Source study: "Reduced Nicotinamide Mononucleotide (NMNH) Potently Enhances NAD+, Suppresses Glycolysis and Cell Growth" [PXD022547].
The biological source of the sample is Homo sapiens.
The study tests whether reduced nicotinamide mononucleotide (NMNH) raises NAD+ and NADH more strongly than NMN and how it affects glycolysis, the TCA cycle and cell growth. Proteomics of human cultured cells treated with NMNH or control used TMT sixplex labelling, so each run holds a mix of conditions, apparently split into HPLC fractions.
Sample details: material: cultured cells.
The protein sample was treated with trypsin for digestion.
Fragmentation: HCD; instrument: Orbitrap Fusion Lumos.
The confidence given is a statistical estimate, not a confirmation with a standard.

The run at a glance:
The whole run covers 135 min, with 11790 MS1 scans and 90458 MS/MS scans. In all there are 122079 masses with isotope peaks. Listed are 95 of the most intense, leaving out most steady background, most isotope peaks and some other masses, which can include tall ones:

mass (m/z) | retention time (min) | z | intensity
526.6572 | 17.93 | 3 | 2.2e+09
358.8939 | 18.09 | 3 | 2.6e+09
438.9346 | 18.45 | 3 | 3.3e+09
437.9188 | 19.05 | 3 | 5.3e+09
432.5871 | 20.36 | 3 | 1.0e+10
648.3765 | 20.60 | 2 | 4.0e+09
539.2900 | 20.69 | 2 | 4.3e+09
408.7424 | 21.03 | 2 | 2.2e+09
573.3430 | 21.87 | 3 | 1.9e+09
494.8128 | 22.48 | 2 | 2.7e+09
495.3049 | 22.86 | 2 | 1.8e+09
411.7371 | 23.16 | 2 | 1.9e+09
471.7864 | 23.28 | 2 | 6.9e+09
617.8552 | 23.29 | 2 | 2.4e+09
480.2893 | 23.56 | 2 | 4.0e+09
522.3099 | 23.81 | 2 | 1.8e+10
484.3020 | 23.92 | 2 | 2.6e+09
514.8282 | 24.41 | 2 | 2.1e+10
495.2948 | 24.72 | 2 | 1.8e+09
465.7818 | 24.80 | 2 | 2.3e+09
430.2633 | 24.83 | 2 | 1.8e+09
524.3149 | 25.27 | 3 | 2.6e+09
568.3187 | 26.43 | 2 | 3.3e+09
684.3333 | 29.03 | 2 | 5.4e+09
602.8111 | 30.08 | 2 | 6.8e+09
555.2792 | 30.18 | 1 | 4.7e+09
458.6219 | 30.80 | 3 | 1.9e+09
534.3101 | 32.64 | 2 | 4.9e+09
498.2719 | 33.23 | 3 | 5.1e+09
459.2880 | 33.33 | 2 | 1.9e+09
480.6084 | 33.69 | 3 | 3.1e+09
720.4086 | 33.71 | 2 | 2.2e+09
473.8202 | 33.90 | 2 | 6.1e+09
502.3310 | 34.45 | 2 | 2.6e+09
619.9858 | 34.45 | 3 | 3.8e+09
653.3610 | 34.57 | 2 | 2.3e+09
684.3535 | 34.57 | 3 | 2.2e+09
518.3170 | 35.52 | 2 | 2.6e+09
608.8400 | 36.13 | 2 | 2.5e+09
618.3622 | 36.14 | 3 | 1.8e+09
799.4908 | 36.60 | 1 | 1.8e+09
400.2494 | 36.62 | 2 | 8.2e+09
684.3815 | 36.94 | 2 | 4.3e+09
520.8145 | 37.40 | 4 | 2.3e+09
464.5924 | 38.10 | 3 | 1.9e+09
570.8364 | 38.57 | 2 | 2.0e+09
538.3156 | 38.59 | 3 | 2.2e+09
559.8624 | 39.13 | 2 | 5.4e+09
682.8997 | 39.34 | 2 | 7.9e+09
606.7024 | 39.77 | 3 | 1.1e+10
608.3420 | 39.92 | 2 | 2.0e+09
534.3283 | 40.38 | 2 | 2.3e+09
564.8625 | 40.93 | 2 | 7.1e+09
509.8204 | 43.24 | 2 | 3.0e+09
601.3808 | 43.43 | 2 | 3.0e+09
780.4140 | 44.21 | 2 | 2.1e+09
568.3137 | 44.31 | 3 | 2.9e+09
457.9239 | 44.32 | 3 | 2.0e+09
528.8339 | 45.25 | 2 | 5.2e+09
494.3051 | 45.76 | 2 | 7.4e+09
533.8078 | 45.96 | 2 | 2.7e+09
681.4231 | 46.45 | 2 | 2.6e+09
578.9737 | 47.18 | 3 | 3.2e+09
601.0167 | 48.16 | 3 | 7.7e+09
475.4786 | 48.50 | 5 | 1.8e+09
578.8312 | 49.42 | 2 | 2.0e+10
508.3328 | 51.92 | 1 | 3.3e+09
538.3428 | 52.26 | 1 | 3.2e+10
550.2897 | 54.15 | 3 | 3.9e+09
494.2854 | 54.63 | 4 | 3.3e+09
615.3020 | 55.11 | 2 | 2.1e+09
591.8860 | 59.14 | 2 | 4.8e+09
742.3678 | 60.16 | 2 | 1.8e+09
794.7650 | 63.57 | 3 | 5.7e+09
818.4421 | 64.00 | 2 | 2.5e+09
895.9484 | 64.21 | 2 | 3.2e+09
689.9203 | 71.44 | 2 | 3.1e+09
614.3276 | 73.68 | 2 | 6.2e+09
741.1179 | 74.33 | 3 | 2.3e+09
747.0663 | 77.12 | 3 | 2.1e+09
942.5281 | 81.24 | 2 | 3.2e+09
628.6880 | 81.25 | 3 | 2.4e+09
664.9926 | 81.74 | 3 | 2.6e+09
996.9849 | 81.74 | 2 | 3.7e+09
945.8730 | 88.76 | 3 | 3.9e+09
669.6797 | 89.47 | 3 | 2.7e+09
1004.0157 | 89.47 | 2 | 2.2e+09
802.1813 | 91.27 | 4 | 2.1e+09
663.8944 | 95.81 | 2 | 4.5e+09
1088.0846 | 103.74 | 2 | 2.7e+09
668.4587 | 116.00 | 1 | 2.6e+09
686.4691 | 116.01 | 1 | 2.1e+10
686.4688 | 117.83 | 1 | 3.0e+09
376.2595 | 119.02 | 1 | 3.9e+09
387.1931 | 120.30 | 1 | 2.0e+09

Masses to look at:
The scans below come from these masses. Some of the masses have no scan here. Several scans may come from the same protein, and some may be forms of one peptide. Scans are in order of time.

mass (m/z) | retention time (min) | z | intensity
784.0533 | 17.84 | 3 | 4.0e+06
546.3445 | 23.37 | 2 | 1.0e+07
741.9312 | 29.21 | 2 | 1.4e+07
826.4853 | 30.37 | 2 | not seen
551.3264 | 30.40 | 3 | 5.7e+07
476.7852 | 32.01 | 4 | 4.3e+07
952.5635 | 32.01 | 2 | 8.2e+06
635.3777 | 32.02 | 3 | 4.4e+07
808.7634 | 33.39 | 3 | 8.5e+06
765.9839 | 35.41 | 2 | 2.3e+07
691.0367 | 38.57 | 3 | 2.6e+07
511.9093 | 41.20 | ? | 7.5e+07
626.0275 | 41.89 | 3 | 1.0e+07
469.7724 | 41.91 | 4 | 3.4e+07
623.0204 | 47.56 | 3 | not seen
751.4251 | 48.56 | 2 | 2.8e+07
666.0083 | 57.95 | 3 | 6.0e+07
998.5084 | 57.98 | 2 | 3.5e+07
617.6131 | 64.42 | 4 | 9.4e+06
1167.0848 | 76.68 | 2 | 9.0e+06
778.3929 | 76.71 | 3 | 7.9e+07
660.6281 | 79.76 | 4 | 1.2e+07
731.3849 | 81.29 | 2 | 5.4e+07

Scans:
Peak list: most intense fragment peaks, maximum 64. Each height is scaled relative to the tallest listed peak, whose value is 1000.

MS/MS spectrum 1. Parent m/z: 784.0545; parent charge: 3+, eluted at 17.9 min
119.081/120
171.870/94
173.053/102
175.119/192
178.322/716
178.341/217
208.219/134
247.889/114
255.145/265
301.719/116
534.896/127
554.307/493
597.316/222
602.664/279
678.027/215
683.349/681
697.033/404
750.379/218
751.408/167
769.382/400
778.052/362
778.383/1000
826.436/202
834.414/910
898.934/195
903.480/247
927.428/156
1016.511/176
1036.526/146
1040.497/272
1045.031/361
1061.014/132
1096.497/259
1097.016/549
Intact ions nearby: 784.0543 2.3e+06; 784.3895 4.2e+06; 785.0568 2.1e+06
Potential peptides: {"TC[+57.0215]GPEHSK[+229.1629]GGGRVDEGPQPR": "90%"}
Source protein: Opioid growth factor receptor (OGFR, Q9NZT2)
Peaks accounted for:
y1 175.119
y5 554.307
y6 683.349
y15++ 903.480
y17++ 1016.511
y18++ 1045.031
y18+++ 697.033
b14++ 834.414
b15++ 898.934
b16++ 927.428
y2-NH3 255.145
y9-NH3 1036.526
y14-NH3++ 826.436
precursor-H2O+++ 778.052
precursor-NH3+++ 778.383

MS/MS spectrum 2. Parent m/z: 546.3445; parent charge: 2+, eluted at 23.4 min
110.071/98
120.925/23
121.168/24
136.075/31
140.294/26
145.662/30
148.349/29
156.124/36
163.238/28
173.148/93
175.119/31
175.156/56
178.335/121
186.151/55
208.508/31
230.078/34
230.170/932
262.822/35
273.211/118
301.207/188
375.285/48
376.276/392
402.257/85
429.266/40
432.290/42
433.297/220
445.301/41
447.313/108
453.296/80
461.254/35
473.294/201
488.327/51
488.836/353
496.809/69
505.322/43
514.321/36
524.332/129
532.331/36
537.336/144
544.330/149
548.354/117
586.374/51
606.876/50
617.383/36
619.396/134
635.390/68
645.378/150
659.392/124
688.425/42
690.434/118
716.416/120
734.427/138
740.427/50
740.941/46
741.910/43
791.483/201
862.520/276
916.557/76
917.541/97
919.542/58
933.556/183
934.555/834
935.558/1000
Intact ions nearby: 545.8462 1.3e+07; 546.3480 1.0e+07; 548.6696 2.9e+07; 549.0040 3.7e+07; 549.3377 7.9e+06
Potential peptides: {"[+229.1629]-ATAATAK[+229.1629]": "99%"}
Source protein: Nucleolar MIF4G domain-containing protein 1 (NOM1, Q5C9Z4)
Peaks accounted for:
y1 376.276
y2 447.313
y4 619.396
y5 690.434
y6 791.483
b1 301.207
b2 402.257
b3 473.294
b4 544.330
b5 645.378
b6 716.416
a1 273.211
a3 445.301
a5 617.383
precursor-H2O++ 537.336
whole tag 230.170

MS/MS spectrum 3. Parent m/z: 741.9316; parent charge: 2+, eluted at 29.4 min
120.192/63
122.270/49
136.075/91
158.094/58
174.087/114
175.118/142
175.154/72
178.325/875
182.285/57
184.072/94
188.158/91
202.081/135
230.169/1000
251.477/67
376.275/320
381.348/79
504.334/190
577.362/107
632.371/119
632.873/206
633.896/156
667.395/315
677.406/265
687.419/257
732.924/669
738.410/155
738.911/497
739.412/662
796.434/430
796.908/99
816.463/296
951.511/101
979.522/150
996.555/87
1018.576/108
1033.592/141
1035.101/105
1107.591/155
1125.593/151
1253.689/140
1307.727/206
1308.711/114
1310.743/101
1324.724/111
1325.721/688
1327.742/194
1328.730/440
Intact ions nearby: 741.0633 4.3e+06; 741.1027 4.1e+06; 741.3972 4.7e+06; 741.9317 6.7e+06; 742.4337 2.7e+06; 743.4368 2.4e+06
Potential peptides: {"ESLK[+229.1629]EYQK[+229.1629]": "99%"}
Source protein: Nuclear pore complex protein Nup155 (NUP155, O75694)
Peaks accounted for:
y1 376.275
y2 504.334
y3 667.395
y4 796.434
y5++ 577.362
y6++ 633.896
y7++ 677.406
b4 687.419
b5 816.463
b6 979.522
b7 1107.591
precursor-H2O++ 732.924
Imm-Y 136.075
whole tag 230.169

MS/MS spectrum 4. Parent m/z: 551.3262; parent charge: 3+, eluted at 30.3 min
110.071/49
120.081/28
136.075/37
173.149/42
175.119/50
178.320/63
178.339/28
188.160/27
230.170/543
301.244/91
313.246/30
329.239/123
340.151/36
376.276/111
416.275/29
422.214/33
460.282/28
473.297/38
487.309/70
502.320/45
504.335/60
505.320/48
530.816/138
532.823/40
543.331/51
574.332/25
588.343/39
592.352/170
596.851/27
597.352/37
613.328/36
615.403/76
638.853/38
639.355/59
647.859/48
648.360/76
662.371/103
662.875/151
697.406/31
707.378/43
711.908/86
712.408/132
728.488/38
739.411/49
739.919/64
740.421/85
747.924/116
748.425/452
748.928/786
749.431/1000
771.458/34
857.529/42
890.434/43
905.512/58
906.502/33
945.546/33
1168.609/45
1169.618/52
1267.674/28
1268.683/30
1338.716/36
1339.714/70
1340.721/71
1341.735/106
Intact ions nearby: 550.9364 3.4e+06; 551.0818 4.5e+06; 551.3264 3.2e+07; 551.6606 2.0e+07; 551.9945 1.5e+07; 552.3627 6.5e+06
Potential peptides: {"[+229.1629]-VMQK[+229.1629]DSEK[+229.1629]": "99%"}
Source protein: 26S proteasome regulatory subunit 8 (PSMC5, P62195)
Peaks accounted for:
y1 376.276
y2 505.320
y3 592.352
y4 707.378
y5++ 532.823
y6++ 596.851
y7++ 662.371
b1 329.239
b2 460.282
b3 588.343
b5++ 530.816
b6++ 574.332
b7++ 638.853
y2-H2O 487.309
a1 301.244
whole tag 230.170
y6++ iso1 597.352
b7++ iso1 639.355
y7++ iso1 662.875

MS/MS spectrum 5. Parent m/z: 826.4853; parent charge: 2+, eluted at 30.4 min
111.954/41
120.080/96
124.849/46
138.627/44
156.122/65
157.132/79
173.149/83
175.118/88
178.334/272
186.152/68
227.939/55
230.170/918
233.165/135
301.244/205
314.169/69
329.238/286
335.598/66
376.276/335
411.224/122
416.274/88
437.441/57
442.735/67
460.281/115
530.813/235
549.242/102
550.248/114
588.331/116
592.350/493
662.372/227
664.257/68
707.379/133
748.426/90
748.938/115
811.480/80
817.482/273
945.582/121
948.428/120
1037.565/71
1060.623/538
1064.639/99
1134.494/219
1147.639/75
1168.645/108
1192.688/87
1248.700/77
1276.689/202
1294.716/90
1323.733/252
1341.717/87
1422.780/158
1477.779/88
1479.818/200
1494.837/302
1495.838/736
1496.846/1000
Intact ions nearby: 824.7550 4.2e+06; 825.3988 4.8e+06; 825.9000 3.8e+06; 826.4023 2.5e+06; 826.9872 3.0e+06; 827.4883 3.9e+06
The same neutral mass as scan 4, at another charge and at about the same time. Shared peaks include scan 4's b1, b2, b3, b5++, y1, y3, y4 and y7++.
Potential peptides: {"[+229.1629]-VMQK[+229.1629]DSEK[+229.1629]": "99%"}
Source protein: 26S proteasome regulatory subunit 8 (PSMC5, P62195)
Peaks accounted for:
y1 376.276
y3 592.350
y4 707.379
y5 1064.639
y6 1192.688
y7 1323.733
y7++ 662.372
b1 329.238
b2 460.281
b3 588.331
b4 945.582
b5 1060.623
b5++ 530.813
b6 1147.639
b7 1276.689
a1 301.244
a7 1248.700
precursor-H2O++ 817.482
whole tag 230.170

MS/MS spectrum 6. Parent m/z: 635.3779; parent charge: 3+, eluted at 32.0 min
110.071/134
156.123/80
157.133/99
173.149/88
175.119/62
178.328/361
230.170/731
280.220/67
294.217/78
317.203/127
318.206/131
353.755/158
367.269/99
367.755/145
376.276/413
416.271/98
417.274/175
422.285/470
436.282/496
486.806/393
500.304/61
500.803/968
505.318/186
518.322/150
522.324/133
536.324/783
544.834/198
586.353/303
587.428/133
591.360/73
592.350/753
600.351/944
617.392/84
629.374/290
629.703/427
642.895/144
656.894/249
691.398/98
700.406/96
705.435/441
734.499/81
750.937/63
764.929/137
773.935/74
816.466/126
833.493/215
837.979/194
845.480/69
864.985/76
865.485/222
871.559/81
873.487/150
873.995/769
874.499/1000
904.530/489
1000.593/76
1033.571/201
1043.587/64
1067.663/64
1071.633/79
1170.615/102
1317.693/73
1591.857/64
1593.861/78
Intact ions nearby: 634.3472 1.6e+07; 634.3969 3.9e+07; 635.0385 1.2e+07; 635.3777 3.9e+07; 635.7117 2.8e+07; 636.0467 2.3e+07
Potential peptides: {"[+229.1629]-K[+229.1629]FHEAQLSEK[+229.1629]": "99%"}
Source protein: Nuclear pore complex protein Nup155 (NUP155, O75694)
Peaks accounted for:
y1 376.276
y2 505.318
y3 592.350
y4 705.435
y5 833.493
y6 904.530
y7 1033.571
y9 1317.693
b1 587.428
b1++ 294.217
b2 734.499
b2++ 367.755
b3 871.559
b3++ 436.282
b4 1000.593
b4++ 500.803
b5 1071.633
b5++ 536.324
b6++ 600.351
b7++ 656.894
b8++ 700.406
b9++ 764.929
y5-NH3 816.466
b8-H2O++ 691.398
precursor-H2O+++ 629.374
precursor-NH3+++ 629.703
Imm-H 110.071
whole tag 230.170

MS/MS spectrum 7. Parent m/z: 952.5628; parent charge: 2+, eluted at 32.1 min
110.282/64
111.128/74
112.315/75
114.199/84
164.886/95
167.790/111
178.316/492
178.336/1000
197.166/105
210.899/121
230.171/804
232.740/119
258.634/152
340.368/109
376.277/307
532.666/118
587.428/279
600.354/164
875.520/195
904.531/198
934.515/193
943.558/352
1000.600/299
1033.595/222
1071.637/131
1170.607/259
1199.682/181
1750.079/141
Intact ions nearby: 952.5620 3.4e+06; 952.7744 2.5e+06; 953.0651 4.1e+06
The same neutral mass as scan 6, at another charge and at about the same time. Recurring here: that scan's b1, b4, b5, b6++, y1 and y6.
Potential peptides: {"[+229.1629]-K[+229.1629]FHEAQLSEK[+229.1629]": "99%"}
Source protein: Nuclear pore complex protein Nup155 (NUP155, O75694)
Peaks accounted for:
y1 376.277
y6 904.531
b1 587.428
b4 1000.600
b5 1071.637
b6++ 600.354
precursor-H2O++ 943.558
whole tag 230.171

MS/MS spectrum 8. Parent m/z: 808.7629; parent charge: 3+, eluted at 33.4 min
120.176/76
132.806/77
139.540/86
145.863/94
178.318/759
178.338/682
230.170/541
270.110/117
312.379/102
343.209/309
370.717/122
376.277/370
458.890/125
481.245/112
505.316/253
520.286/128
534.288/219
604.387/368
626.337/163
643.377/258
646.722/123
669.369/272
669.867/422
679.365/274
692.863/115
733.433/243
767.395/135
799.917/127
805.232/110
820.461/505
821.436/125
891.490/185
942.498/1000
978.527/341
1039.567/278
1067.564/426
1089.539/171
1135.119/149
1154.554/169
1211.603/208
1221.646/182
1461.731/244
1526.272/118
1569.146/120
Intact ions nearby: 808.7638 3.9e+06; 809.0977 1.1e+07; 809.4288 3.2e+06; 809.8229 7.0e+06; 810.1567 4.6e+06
Potential peptides: {"[+229.1629]-REQPPTEPGPQSASEVEK[+229.1629]": "99%"}
Source protein: Opioid growth factor receptor (OGFR, Q9NZT2)
Peaks accounted for:
y1 376.277
y2 505.316
y3 604.387
y4 733.433
y5 820.461
y6 891.490
y7 978.527
y11++ 679.365
b3 643.377
b4++ 370.717
b7 1067.564
b7++ 534.288
b9 1221.646
b12++ 767.395
b3-NH3 626.337
a7 1039.567
whole tag 230.170

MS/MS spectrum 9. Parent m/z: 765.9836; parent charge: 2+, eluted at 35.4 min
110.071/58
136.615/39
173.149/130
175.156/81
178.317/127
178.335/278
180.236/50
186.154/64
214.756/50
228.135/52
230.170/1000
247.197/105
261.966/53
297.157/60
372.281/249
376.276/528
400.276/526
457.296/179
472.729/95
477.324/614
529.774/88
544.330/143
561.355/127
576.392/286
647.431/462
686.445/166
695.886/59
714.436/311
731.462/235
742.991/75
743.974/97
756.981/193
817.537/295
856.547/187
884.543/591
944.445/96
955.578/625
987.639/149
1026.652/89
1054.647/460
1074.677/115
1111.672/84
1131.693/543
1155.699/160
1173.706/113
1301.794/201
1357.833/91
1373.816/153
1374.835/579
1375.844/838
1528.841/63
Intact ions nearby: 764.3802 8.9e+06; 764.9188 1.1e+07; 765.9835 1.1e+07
Potential peptides: {"K[+229.1629]EVQQLTVK[+229.1629]": "25%", "K[+229.1629]EVQQLVTK[+229.1629]": "10%"}
The order of two neighbouring residues is in doubt.
Source protein: DNA topoisomerase 2-binding protein 1 (TOPBP1, Q92547), if the peptide is right
Fragments explained for the first candidate:
y1 376.276
y3 576.392
y5 817.537
y8 1173.706
b4 714.436
b6 955.578
b8 1155.699
y7-H2O 1026.652
a4 686.445
precursor-H2O++ 756.981
whole tag 230.170

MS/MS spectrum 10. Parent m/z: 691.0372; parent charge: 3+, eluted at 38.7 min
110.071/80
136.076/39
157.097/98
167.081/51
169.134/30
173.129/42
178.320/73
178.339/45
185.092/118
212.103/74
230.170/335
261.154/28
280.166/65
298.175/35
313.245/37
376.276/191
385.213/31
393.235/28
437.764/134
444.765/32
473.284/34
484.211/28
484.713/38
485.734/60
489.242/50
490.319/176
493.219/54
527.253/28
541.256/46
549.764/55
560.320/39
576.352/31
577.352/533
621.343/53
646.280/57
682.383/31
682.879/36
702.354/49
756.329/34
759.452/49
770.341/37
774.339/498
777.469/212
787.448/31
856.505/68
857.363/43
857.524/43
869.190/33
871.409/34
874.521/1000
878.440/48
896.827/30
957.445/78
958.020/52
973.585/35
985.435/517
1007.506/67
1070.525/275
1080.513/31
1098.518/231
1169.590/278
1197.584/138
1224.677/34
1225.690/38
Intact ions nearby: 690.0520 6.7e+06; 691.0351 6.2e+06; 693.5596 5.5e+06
Potential peptides: {"GASGTREDPNLVPSISNK[+229.1629]": "90%"}
Source protein: Cytochrome c oxidase subunit 5B, mitochondrial (COX5B, P10606)
Peaks accounted for:
y1 376.276
y2 490.319
y3 577.352
y5 777.469
y6 874.521
y6++ 437.764
y7 973.585
b8 774.339
b10 985.435
b10++ 493.219
b11 1098.518
b11++ 549.764
b12 1197.584
y3-NH3 560.320
y5-H2O 759.452
y6-H2O 856.505
b8-H2O 756.329
b10-H2O++ 484.211
b10-NH3++ 484.713
b11-H2O 1080.513
a10 957.445
a11 1070.525
a12 1169.590
PS-CO internal 157.097
PS-H2O internal 167.081
PS internal 185.092
PN internal 212.103
PSI-H2O internal 280.166
PSI internal 298.175
whole tag 230.170

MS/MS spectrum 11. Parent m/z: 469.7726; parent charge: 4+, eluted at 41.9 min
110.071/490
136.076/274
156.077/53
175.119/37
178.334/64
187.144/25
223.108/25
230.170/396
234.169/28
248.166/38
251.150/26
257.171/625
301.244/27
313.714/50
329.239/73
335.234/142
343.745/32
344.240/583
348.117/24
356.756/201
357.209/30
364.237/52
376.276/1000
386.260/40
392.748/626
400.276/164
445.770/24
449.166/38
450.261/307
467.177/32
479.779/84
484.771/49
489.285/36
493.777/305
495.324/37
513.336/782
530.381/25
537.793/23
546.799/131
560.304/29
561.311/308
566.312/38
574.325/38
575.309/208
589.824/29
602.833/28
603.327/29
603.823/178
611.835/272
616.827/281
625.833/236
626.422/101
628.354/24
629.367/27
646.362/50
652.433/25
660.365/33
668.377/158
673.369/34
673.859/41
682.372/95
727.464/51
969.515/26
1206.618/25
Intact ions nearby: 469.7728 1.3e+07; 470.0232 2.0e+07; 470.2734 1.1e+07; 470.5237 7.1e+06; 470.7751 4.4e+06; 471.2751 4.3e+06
Potential peptides: {"[+229.1629]-VALRN[+0.9840]DSYTLHK[+229.1629]": "90%"}
Source protein: 26S proteasome regulatory subunit 8 (PSMC5, P62195)
Peaks accounted for:
y1 376.276
y2 513.336
y2++ 257.171
y3 626.422
y3++ 313.714
y4 727.464
y4++ 364.237
y5++ 445.770
y6++ 489.285
y7++ 546.799
b1 329.239
b2 400.276
b4++ 335.234
b5++ 392.748
b6++ 450.261
b7++ 493.777
b8++ 575.309
b9++ 625.833
b10++ 682.372
y2-H2O 495.324
y7-H2O++ 537.793
b4-NH3 652.433
b7-NH3 969.515
b7-H2O++ 484.771
b9-H2O++ 616.827
b10-H2O++ 673.369
b10-NH3++ 673.859
a1 301.244
LH internal 251.150
DSYT internal 467.177
Imm-H 110.071
Imm-Y 136.076
whole tag 230.170

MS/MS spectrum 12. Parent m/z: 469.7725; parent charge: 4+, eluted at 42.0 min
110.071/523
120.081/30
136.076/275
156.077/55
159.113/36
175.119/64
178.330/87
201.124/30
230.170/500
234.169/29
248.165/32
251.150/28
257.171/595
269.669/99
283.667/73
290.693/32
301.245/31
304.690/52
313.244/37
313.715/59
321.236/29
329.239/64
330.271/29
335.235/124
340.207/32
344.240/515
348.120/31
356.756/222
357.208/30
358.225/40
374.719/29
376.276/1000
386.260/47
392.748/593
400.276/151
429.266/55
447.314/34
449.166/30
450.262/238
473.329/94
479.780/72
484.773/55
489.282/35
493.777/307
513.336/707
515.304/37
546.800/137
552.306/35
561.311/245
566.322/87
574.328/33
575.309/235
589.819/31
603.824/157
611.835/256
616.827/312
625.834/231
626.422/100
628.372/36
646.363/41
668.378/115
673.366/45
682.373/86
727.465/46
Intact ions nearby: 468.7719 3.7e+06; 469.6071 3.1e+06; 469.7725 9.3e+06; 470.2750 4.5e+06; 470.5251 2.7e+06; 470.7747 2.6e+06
Same precursor as scan 11 and at about the same time. The peaks in common include scan 11's y1, y2, y2++, y3, y3++, y4, y6++ and y7++.
Potential peptides: {"[+229.1629]-VALRN[+0.9840]DSYTLHK[+229.1629]": "90%"}
Source protein: 26S proteasome regulatory subunit 8 (PSMC5, P62195)
Peaks accounted for:
y1 376.276
y2 513.336
y2++ 257.171
y3 626.422
y3++ 313.715
y4 727.465
y6++ 489.282
y7++ 546.800
b1 329.239
b2 400.276
b4++ 335.235
b5++ 392.748
b6++ 450.262
b7++ 493.777
b8++ 575.309
b9++ 625.834
b10++ 682.373
b7-H2O++ 484.773
b9-H2O++ 616.827
b10-H2O++ 673.366
a1 301.245
LH internal 251.150
Imm-H 110.071
Imm-Y 136.076
whole tag 230.170

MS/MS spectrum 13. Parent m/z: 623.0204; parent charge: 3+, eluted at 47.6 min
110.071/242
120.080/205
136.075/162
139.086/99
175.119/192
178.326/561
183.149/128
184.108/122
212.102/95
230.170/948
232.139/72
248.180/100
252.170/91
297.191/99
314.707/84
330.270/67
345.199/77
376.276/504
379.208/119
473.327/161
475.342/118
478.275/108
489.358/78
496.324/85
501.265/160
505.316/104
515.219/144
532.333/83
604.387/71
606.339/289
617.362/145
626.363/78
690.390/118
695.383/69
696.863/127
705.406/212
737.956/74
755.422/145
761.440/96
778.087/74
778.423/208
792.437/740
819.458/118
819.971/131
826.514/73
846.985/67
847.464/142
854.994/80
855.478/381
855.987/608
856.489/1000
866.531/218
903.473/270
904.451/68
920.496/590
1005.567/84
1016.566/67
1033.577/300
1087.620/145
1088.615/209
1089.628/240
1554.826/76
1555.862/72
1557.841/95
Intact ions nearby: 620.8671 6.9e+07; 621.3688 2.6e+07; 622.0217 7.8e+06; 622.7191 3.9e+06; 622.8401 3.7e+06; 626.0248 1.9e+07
Potential peptides: {"[+42.0106]-SRNDK[+229.1629]EPFFVK[+229.1629]": "90%"}
Source protein: DNA topoisomerase 2-binding protein 1 (TOPBP1, Q92547)
Peaks accounted for:
y1 376.276
y2 475.342
y5 866.531
b4 515.219
b6++ 501.265
b9++ 696.863
Imm-F 120.080
whole tag 230.170

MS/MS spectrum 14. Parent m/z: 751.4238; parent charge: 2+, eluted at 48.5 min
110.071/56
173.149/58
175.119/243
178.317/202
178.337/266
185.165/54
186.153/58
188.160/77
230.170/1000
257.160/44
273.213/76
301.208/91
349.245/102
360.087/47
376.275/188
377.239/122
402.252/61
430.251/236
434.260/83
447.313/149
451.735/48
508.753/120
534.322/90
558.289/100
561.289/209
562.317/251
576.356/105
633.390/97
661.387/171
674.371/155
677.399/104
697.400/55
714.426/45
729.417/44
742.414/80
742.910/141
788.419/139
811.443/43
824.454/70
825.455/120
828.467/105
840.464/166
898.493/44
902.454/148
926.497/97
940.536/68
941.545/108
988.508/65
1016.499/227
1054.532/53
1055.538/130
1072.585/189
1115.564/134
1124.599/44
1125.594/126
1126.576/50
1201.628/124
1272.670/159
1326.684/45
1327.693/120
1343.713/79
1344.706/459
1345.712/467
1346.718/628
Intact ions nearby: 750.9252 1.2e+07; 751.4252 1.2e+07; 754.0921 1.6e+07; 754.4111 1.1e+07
Potential peptides: {"[+229.1629]-AEMINNNVIVR": "99%"}
Source protein: tRNA-splicing endonuclease subunit Sen2 (TSEN2, Q8NCE0)
Peaks accounted for:
y1 175.119
y6 714.426
y7 828.467
y8 941.545
y9 1072.585
y10 1201.628
b1 301.208
b2 430.251
b3 561.289
b4 674.371
b5 788.419
b6 902.454
b7 1016.499
b8 1115.564
y2-NH3 257.160
y6-NH3 697.400
y7-NH3 811.443
a1 273.213
a2 402.252
a7 988.508
precursor-H2O++ 742.414
precursor-NH3++ 742.910
whole tag 230.170
Likely co-fragmented peptide: [+229.1629]-FGQVYTEAK[+229.1629]/2 at m/z 750.93, with y1 376.275, b2 434.260, y2 447.313, b3 562.317, y3 576.356, b4 661.387, y4 677.399, y5 840.464, b7 1054.532

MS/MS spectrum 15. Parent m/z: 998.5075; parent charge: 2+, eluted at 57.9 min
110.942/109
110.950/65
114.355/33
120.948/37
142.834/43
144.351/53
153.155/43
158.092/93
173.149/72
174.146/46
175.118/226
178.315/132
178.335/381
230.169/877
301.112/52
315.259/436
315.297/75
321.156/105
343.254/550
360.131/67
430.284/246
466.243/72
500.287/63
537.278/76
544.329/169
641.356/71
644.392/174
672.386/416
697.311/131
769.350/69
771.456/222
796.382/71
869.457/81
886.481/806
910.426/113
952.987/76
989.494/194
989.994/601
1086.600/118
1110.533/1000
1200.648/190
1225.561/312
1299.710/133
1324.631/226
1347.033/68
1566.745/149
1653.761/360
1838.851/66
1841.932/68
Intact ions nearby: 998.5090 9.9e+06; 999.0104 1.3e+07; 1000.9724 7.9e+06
Potential peptides: {"[+229.1629]-ISNQVDLSNVC[+57.0215]AQYR": "99%"}
Source protein: Nuclear pore complex protein Nup155 (NUP155, O75694)
Peaks accounted for:
y1 175.118
y3 466.243
y4 537.278
y5 697.311
y6 796.382
y7 910.426
y9 1110.533
y10 1225.561
y11 1324.631
y13 1566.745
y14 1653.761
b1 343.254
b2 430.284
b3 544.329
b4 672.386
b5 771.456
b6 886.481
b8 1086.600
b9 1200.648
b10 1299.710
y1-NH3 158.092
y2-NH3 321.156
b6-NH3 869.457
a1 315.259
a4 644.392
precursor-H2O++ 989.494
precursor-NH3++ 989.994
C[+57.0215]AQ internal 360.131
whole tag 230.169

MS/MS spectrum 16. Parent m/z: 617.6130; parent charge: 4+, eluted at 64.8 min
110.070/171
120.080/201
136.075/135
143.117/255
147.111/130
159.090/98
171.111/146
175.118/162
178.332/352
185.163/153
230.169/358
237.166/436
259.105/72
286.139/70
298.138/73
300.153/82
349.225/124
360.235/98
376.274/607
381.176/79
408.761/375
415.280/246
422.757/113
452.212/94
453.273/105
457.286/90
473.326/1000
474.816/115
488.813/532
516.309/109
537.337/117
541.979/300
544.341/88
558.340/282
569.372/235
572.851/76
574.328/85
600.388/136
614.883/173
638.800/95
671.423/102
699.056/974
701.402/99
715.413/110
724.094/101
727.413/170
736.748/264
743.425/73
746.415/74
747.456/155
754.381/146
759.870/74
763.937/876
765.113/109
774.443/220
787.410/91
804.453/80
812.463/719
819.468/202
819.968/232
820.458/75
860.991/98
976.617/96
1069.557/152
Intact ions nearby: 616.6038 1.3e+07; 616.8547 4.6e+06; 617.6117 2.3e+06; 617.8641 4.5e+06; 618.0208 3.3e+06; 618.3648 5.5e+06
Potential peptides: {"K[+229.1629]IEFPPPNEEARLDILK[+229.1629]": "90%"}
Source protein: 26S proteasome regulatory subunit 8 (PSMC5, P62195)
Peaks accounted for:
y1 376.274
y10++ 715.413
y11++ 763.937
y12++ 812.463
y12+++ 541.979
y13++ 860.991
y13+++ 574.328
b3 600.388
b4 747.456
b5++ 422.757
Imm-F 120.080
whole tag 230.169

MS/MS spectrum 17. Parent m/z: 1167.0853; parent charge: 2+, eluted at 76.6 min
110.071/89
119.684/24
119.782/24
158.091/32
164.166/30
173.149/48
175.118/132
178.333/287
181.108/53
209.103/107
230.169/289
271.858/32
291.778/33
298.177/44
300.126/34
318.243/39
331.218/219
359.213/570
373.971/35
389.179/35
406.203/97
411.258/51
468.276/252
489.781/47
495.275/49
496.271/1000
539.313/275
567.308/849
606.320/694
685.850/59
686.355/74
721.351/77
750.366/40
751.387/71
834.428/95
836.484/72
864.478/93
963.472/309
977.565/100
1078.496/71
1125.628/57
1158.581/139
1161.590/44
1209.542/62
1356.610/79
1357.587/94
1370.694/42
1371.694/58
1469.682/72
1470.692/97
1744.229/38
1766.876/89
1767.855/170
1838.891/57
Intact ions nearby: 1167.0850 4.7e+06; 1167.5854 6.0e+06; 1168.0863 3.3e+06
Potential peptides: {"[+229.1629]-EHAPSIIFMDEIDSIGSSR": "99%"}
Source protein: 26S proteasome regulatory subunit 8 (PSMC5, P62195)
Peaks accounted for:
y1 175.118
y4 406.203
y6 606.320
y7 721.351
y8 834.428
y9 963.472
y10 1078.496
y11 1209.542
y12 1356.610
y13 1469.682
y16 1766.876
b1 359.213
b2 496.271
b3 567.308
b5 751.387
b6 864.478
b7 977.565
b10 1370.694
b10++ 685.850
b11++ 750.366
y1-NH3 158.091
y4-NH3 389.179
a1 331.218
a2 468.276
a3 539.313
a6 836.484
precursor-NH3++ 1158.581
HA-CO internal 181.108
HA internal 209.103
PSI internal 298.177
PSII internal 411.258
Imm-H 110.071
whole tag 230.169
b10++ iso1 686.355
b10 iso1 1371.694
y13 iso1 1470.692

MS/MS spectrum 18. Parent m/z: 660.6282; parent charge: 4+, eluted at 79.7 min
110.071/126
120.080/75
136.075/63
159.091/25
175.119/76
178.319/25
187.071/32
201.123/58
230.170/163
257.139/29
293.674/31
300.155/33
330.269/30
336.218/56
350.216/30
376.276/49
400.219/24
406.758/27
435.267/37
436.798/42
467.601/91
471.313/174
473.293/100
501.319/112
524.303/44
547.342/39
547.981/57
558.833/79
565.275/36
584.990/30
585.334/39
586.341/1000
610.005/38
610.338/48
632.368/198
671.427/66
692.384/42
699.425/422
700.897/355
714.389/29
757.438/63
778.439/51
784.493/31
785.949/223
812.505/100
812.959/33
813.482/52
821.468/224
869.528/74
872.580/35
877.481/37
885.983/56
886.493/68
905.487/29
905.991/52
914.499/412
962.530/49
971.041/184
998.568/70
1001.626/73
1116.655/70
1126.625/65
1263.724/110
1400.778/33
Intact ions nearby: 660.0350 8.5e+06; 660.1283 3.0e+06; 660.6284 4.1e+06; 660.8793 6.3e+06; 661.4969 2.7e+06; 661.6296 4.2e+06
Potential peptides: {"[+42.0106]-AK[+229.1629]DILGEAGLHFDELNK[+229.1629]LR": "99%"}
Source protein: Intraflagellar transport protein 20 homolog (IFT20, Q8IY31)
Peaks accounted for:
y1 175.119
y5 872.580
y5++ 436.798
y6 1001.626
y6++ 501.319
y7 1116.655
y7++ 558.833
y8 1263.724
y8++ 632.368
y9 1400.778
y9++ 700.897
y9+++ 467.601
y10++ 757.438
y11++ 785.949
y11+++ 524.303
y12++ 821.468
y12+++ 547.981
y13++ 885.983
y14++ 914.499
y14+++ 610.005
y15++ 971.041
b2 471.313
b3 586.341
b3++ 293.674
b4 699.425
b4++ 350.216
b5 812.505
b5++ 406.758
b6 869.528
b6++ 435.267
b7 998.568
b9 1126.625
y9-NH3++ 692.384
y12-NH3++ 812.959
y13-NH3++ 877.481
y14-H2O++ 905.487
y14-NH3++ 905.991
y15-NH3++ 962.530
a4 671.427
GE internal 187.071
LGE internal 300.155
K[+229.1629]D internal 473.293
Imm-H 110.071
Imm-F 120.080
whole tag 230.170
y14+++ iso1 610.338

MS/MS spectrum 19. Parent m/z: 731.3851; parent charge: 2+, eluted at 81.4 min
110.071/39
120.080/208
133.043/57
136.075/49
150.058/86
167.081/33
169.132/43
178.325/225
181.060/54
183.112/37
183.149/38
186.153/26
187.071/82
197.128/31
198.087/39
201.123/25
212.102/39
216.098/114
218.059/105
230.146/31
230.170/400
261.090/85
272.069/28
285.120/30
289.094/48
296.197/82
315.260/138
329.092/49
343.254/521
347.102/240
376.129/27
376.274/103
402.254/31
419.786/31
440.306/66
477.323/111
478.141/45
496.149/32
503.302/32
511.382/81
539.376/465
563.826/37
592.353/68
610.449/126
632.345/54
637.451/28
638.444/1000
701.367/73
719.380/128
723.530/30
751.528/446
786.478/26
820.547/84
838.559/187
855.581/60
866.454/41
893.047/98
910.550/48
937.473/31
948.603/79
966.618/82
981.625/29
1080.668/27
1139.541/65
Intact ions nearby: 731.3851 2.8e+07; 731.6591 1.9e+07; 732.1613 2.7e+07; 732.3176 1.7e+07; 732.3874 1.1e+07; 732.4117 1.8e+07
Potential peptides: {"[+229.1629]-LPVVISQC[+57.0215]GEM": "99%"}
Source protein: Peptidyl-prolyl cis-trans isomerase H (PPIH, O43447)
Peaks accounted for:
y1 150.058
y4 496.149
b1 343.254
b2 440.306
b3 539.376
b4 638.444
b5 751.528
b6 838.559
b7 966.618
y2-H2O 261.090
y4-H2O 478.141
b6-H2O 820.547
b7-H2O 948.603
a1 315.260
a3 511.382
a4 610.449
a5 723.530
PV-CO internal 169.132
IS-H2O internal 183.112
GE internal 187.071
PV internal 197.128
SQ-H2O internal 198.087
IS internal 201.123
SQ internal 216.098
C[+57.0215]G internal 218.059
QC[+57.0215] internal 289.094
PVV internal 296.197
C[+57.0215]GE-H2O internal 329.092
C[+57.0215]GE internal 347.102
SQC[+57.0215] internal 376.129
Imm-C(cam) 133.043
whole tag 230.170
Likely co-fragmented peptide: [+229.1629]-TATESFASDPILYRPVAVALDTK[+229.1629]/4 at m/z 731.66, with y1 376.274, b2 402.254, y2 477.323, b3 503.302, y3 592.353, b4 632.345, b5 719.380, b9 1139.541

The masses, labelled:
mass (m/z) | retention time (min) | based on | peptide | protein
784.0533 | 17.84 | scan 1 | TC[+57.0215]GPEHSK[+229.1629]GGGRVDEGPQPR | OGFR
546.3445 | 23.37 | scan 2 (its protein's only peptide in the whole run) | [+229.1629]-ATAATAK[+229.1629] | NOM1 (rests on one peptide)
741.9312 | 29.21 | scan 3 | ESLK[+229.1629]EYQK[+229.1629] | NUP155
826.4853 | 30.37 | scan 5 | [+229.1629]-VMQK[+229.1629]DSEK[+229.1629] | PSMC5
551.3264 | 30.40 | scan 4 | [+229.1629]-VMQK[+229.1629]DSEK[+229.1629] | PSMC5
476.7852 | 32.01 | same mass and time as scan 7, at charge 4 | [+229.1629]-K[+229.1629]FHEAQLSEK[+229.1629] | NUP155
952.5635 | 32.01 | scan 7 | [+229.1629]-K[+229.1629]FHEAQLSEK[+229.1629] | NUP155
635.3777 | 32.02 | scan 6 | [+229.1629]-K[+229.1629]FHEAQLSEK[+229.1629] | NUP155
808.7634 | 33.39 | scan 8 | [+229.1629]-REQPPTEPGPQSASEVEK[+229.1629] | OGFR
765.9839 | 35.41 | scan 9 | K[+229.1629]EVQQLTVK[+229.1629] (only a guess) | TOPBP1, if the peptide is right
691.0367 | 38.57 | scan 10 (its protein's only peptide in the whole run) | GASGTREDPNLVPSISNK[+229.1629] | COX5B (rests on one peptide)
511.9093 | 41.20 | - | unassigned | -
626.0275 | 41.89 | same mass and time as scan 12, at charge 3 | [+229.1629]-VALRN[+0.9840]DSYTLHK[+229.1629] | PSMC5
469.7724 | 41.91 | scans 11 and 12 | [+229.1629]-VALRN[+0.9840]DSYTLHK[+229.1629] | PSMC5
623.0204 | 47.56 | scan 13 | [+42.0106]-SRNDK[+229.1629]EPFFVK[+229.1629] | TOPBP1
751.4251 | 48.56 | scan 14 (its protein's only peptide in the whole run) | [+229.1629]-AEMINNNVIVR | TSEN2 (rests on one peptide)
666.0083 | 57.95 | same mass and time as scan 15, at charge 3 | [+229.1629]-ISNQVDLSNVC[+57.0215]AQYR | NUP155
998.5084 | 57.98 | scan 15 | [+229.1629]-ISNQVDLSNVC[+57.0215]AQYR | NUP155
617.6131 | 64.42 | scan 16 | K[+229.1629]IEFPPPNEEARLDILK[+229.1629] | PSMC5
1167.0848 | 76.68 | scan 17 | [+229.1629]-EHAPSIIFMDEIDSIGSSR | PSMC5
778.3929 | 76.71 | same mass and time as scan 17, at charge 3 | [+229.1629]-EHAPSIIFMDEIDSIGSSR | PSMC5
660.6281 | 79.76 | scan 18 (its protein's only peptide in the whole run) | [+42.0106]-AK[+229.1629]DILGEAGLHFDELNK[+229.1629]LR | IFT20 (rests on one peptide)
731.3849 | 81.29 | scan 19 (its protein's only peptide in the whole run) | [+229.1629]-LPVVISQC[+57.0215]GEM | PPIH (rests on one peptide)

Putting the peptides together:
- Scans 1 and 8: 2 peptides of Opioid growth factor receptor (OGFR, Q9NZT2). These scans cover residues 329-348 and 392-409 of its 677 residues.
- Scans 3, 6, 7 and 15: 3 peptides of Nuclear pore complex protein Nup155 (NUP155, O75694). These scans cover residues 766-775 and 899-921 of its 1391 residues.
- Scans 4, 5, 11, 12, 16 and 17: 4 peptides of 26S proteasome regulatory subunit 8 (PSMC5, P62195). These scans cover residues 114-125, 240-258, 314-330 and 390-397 of its 406 residues.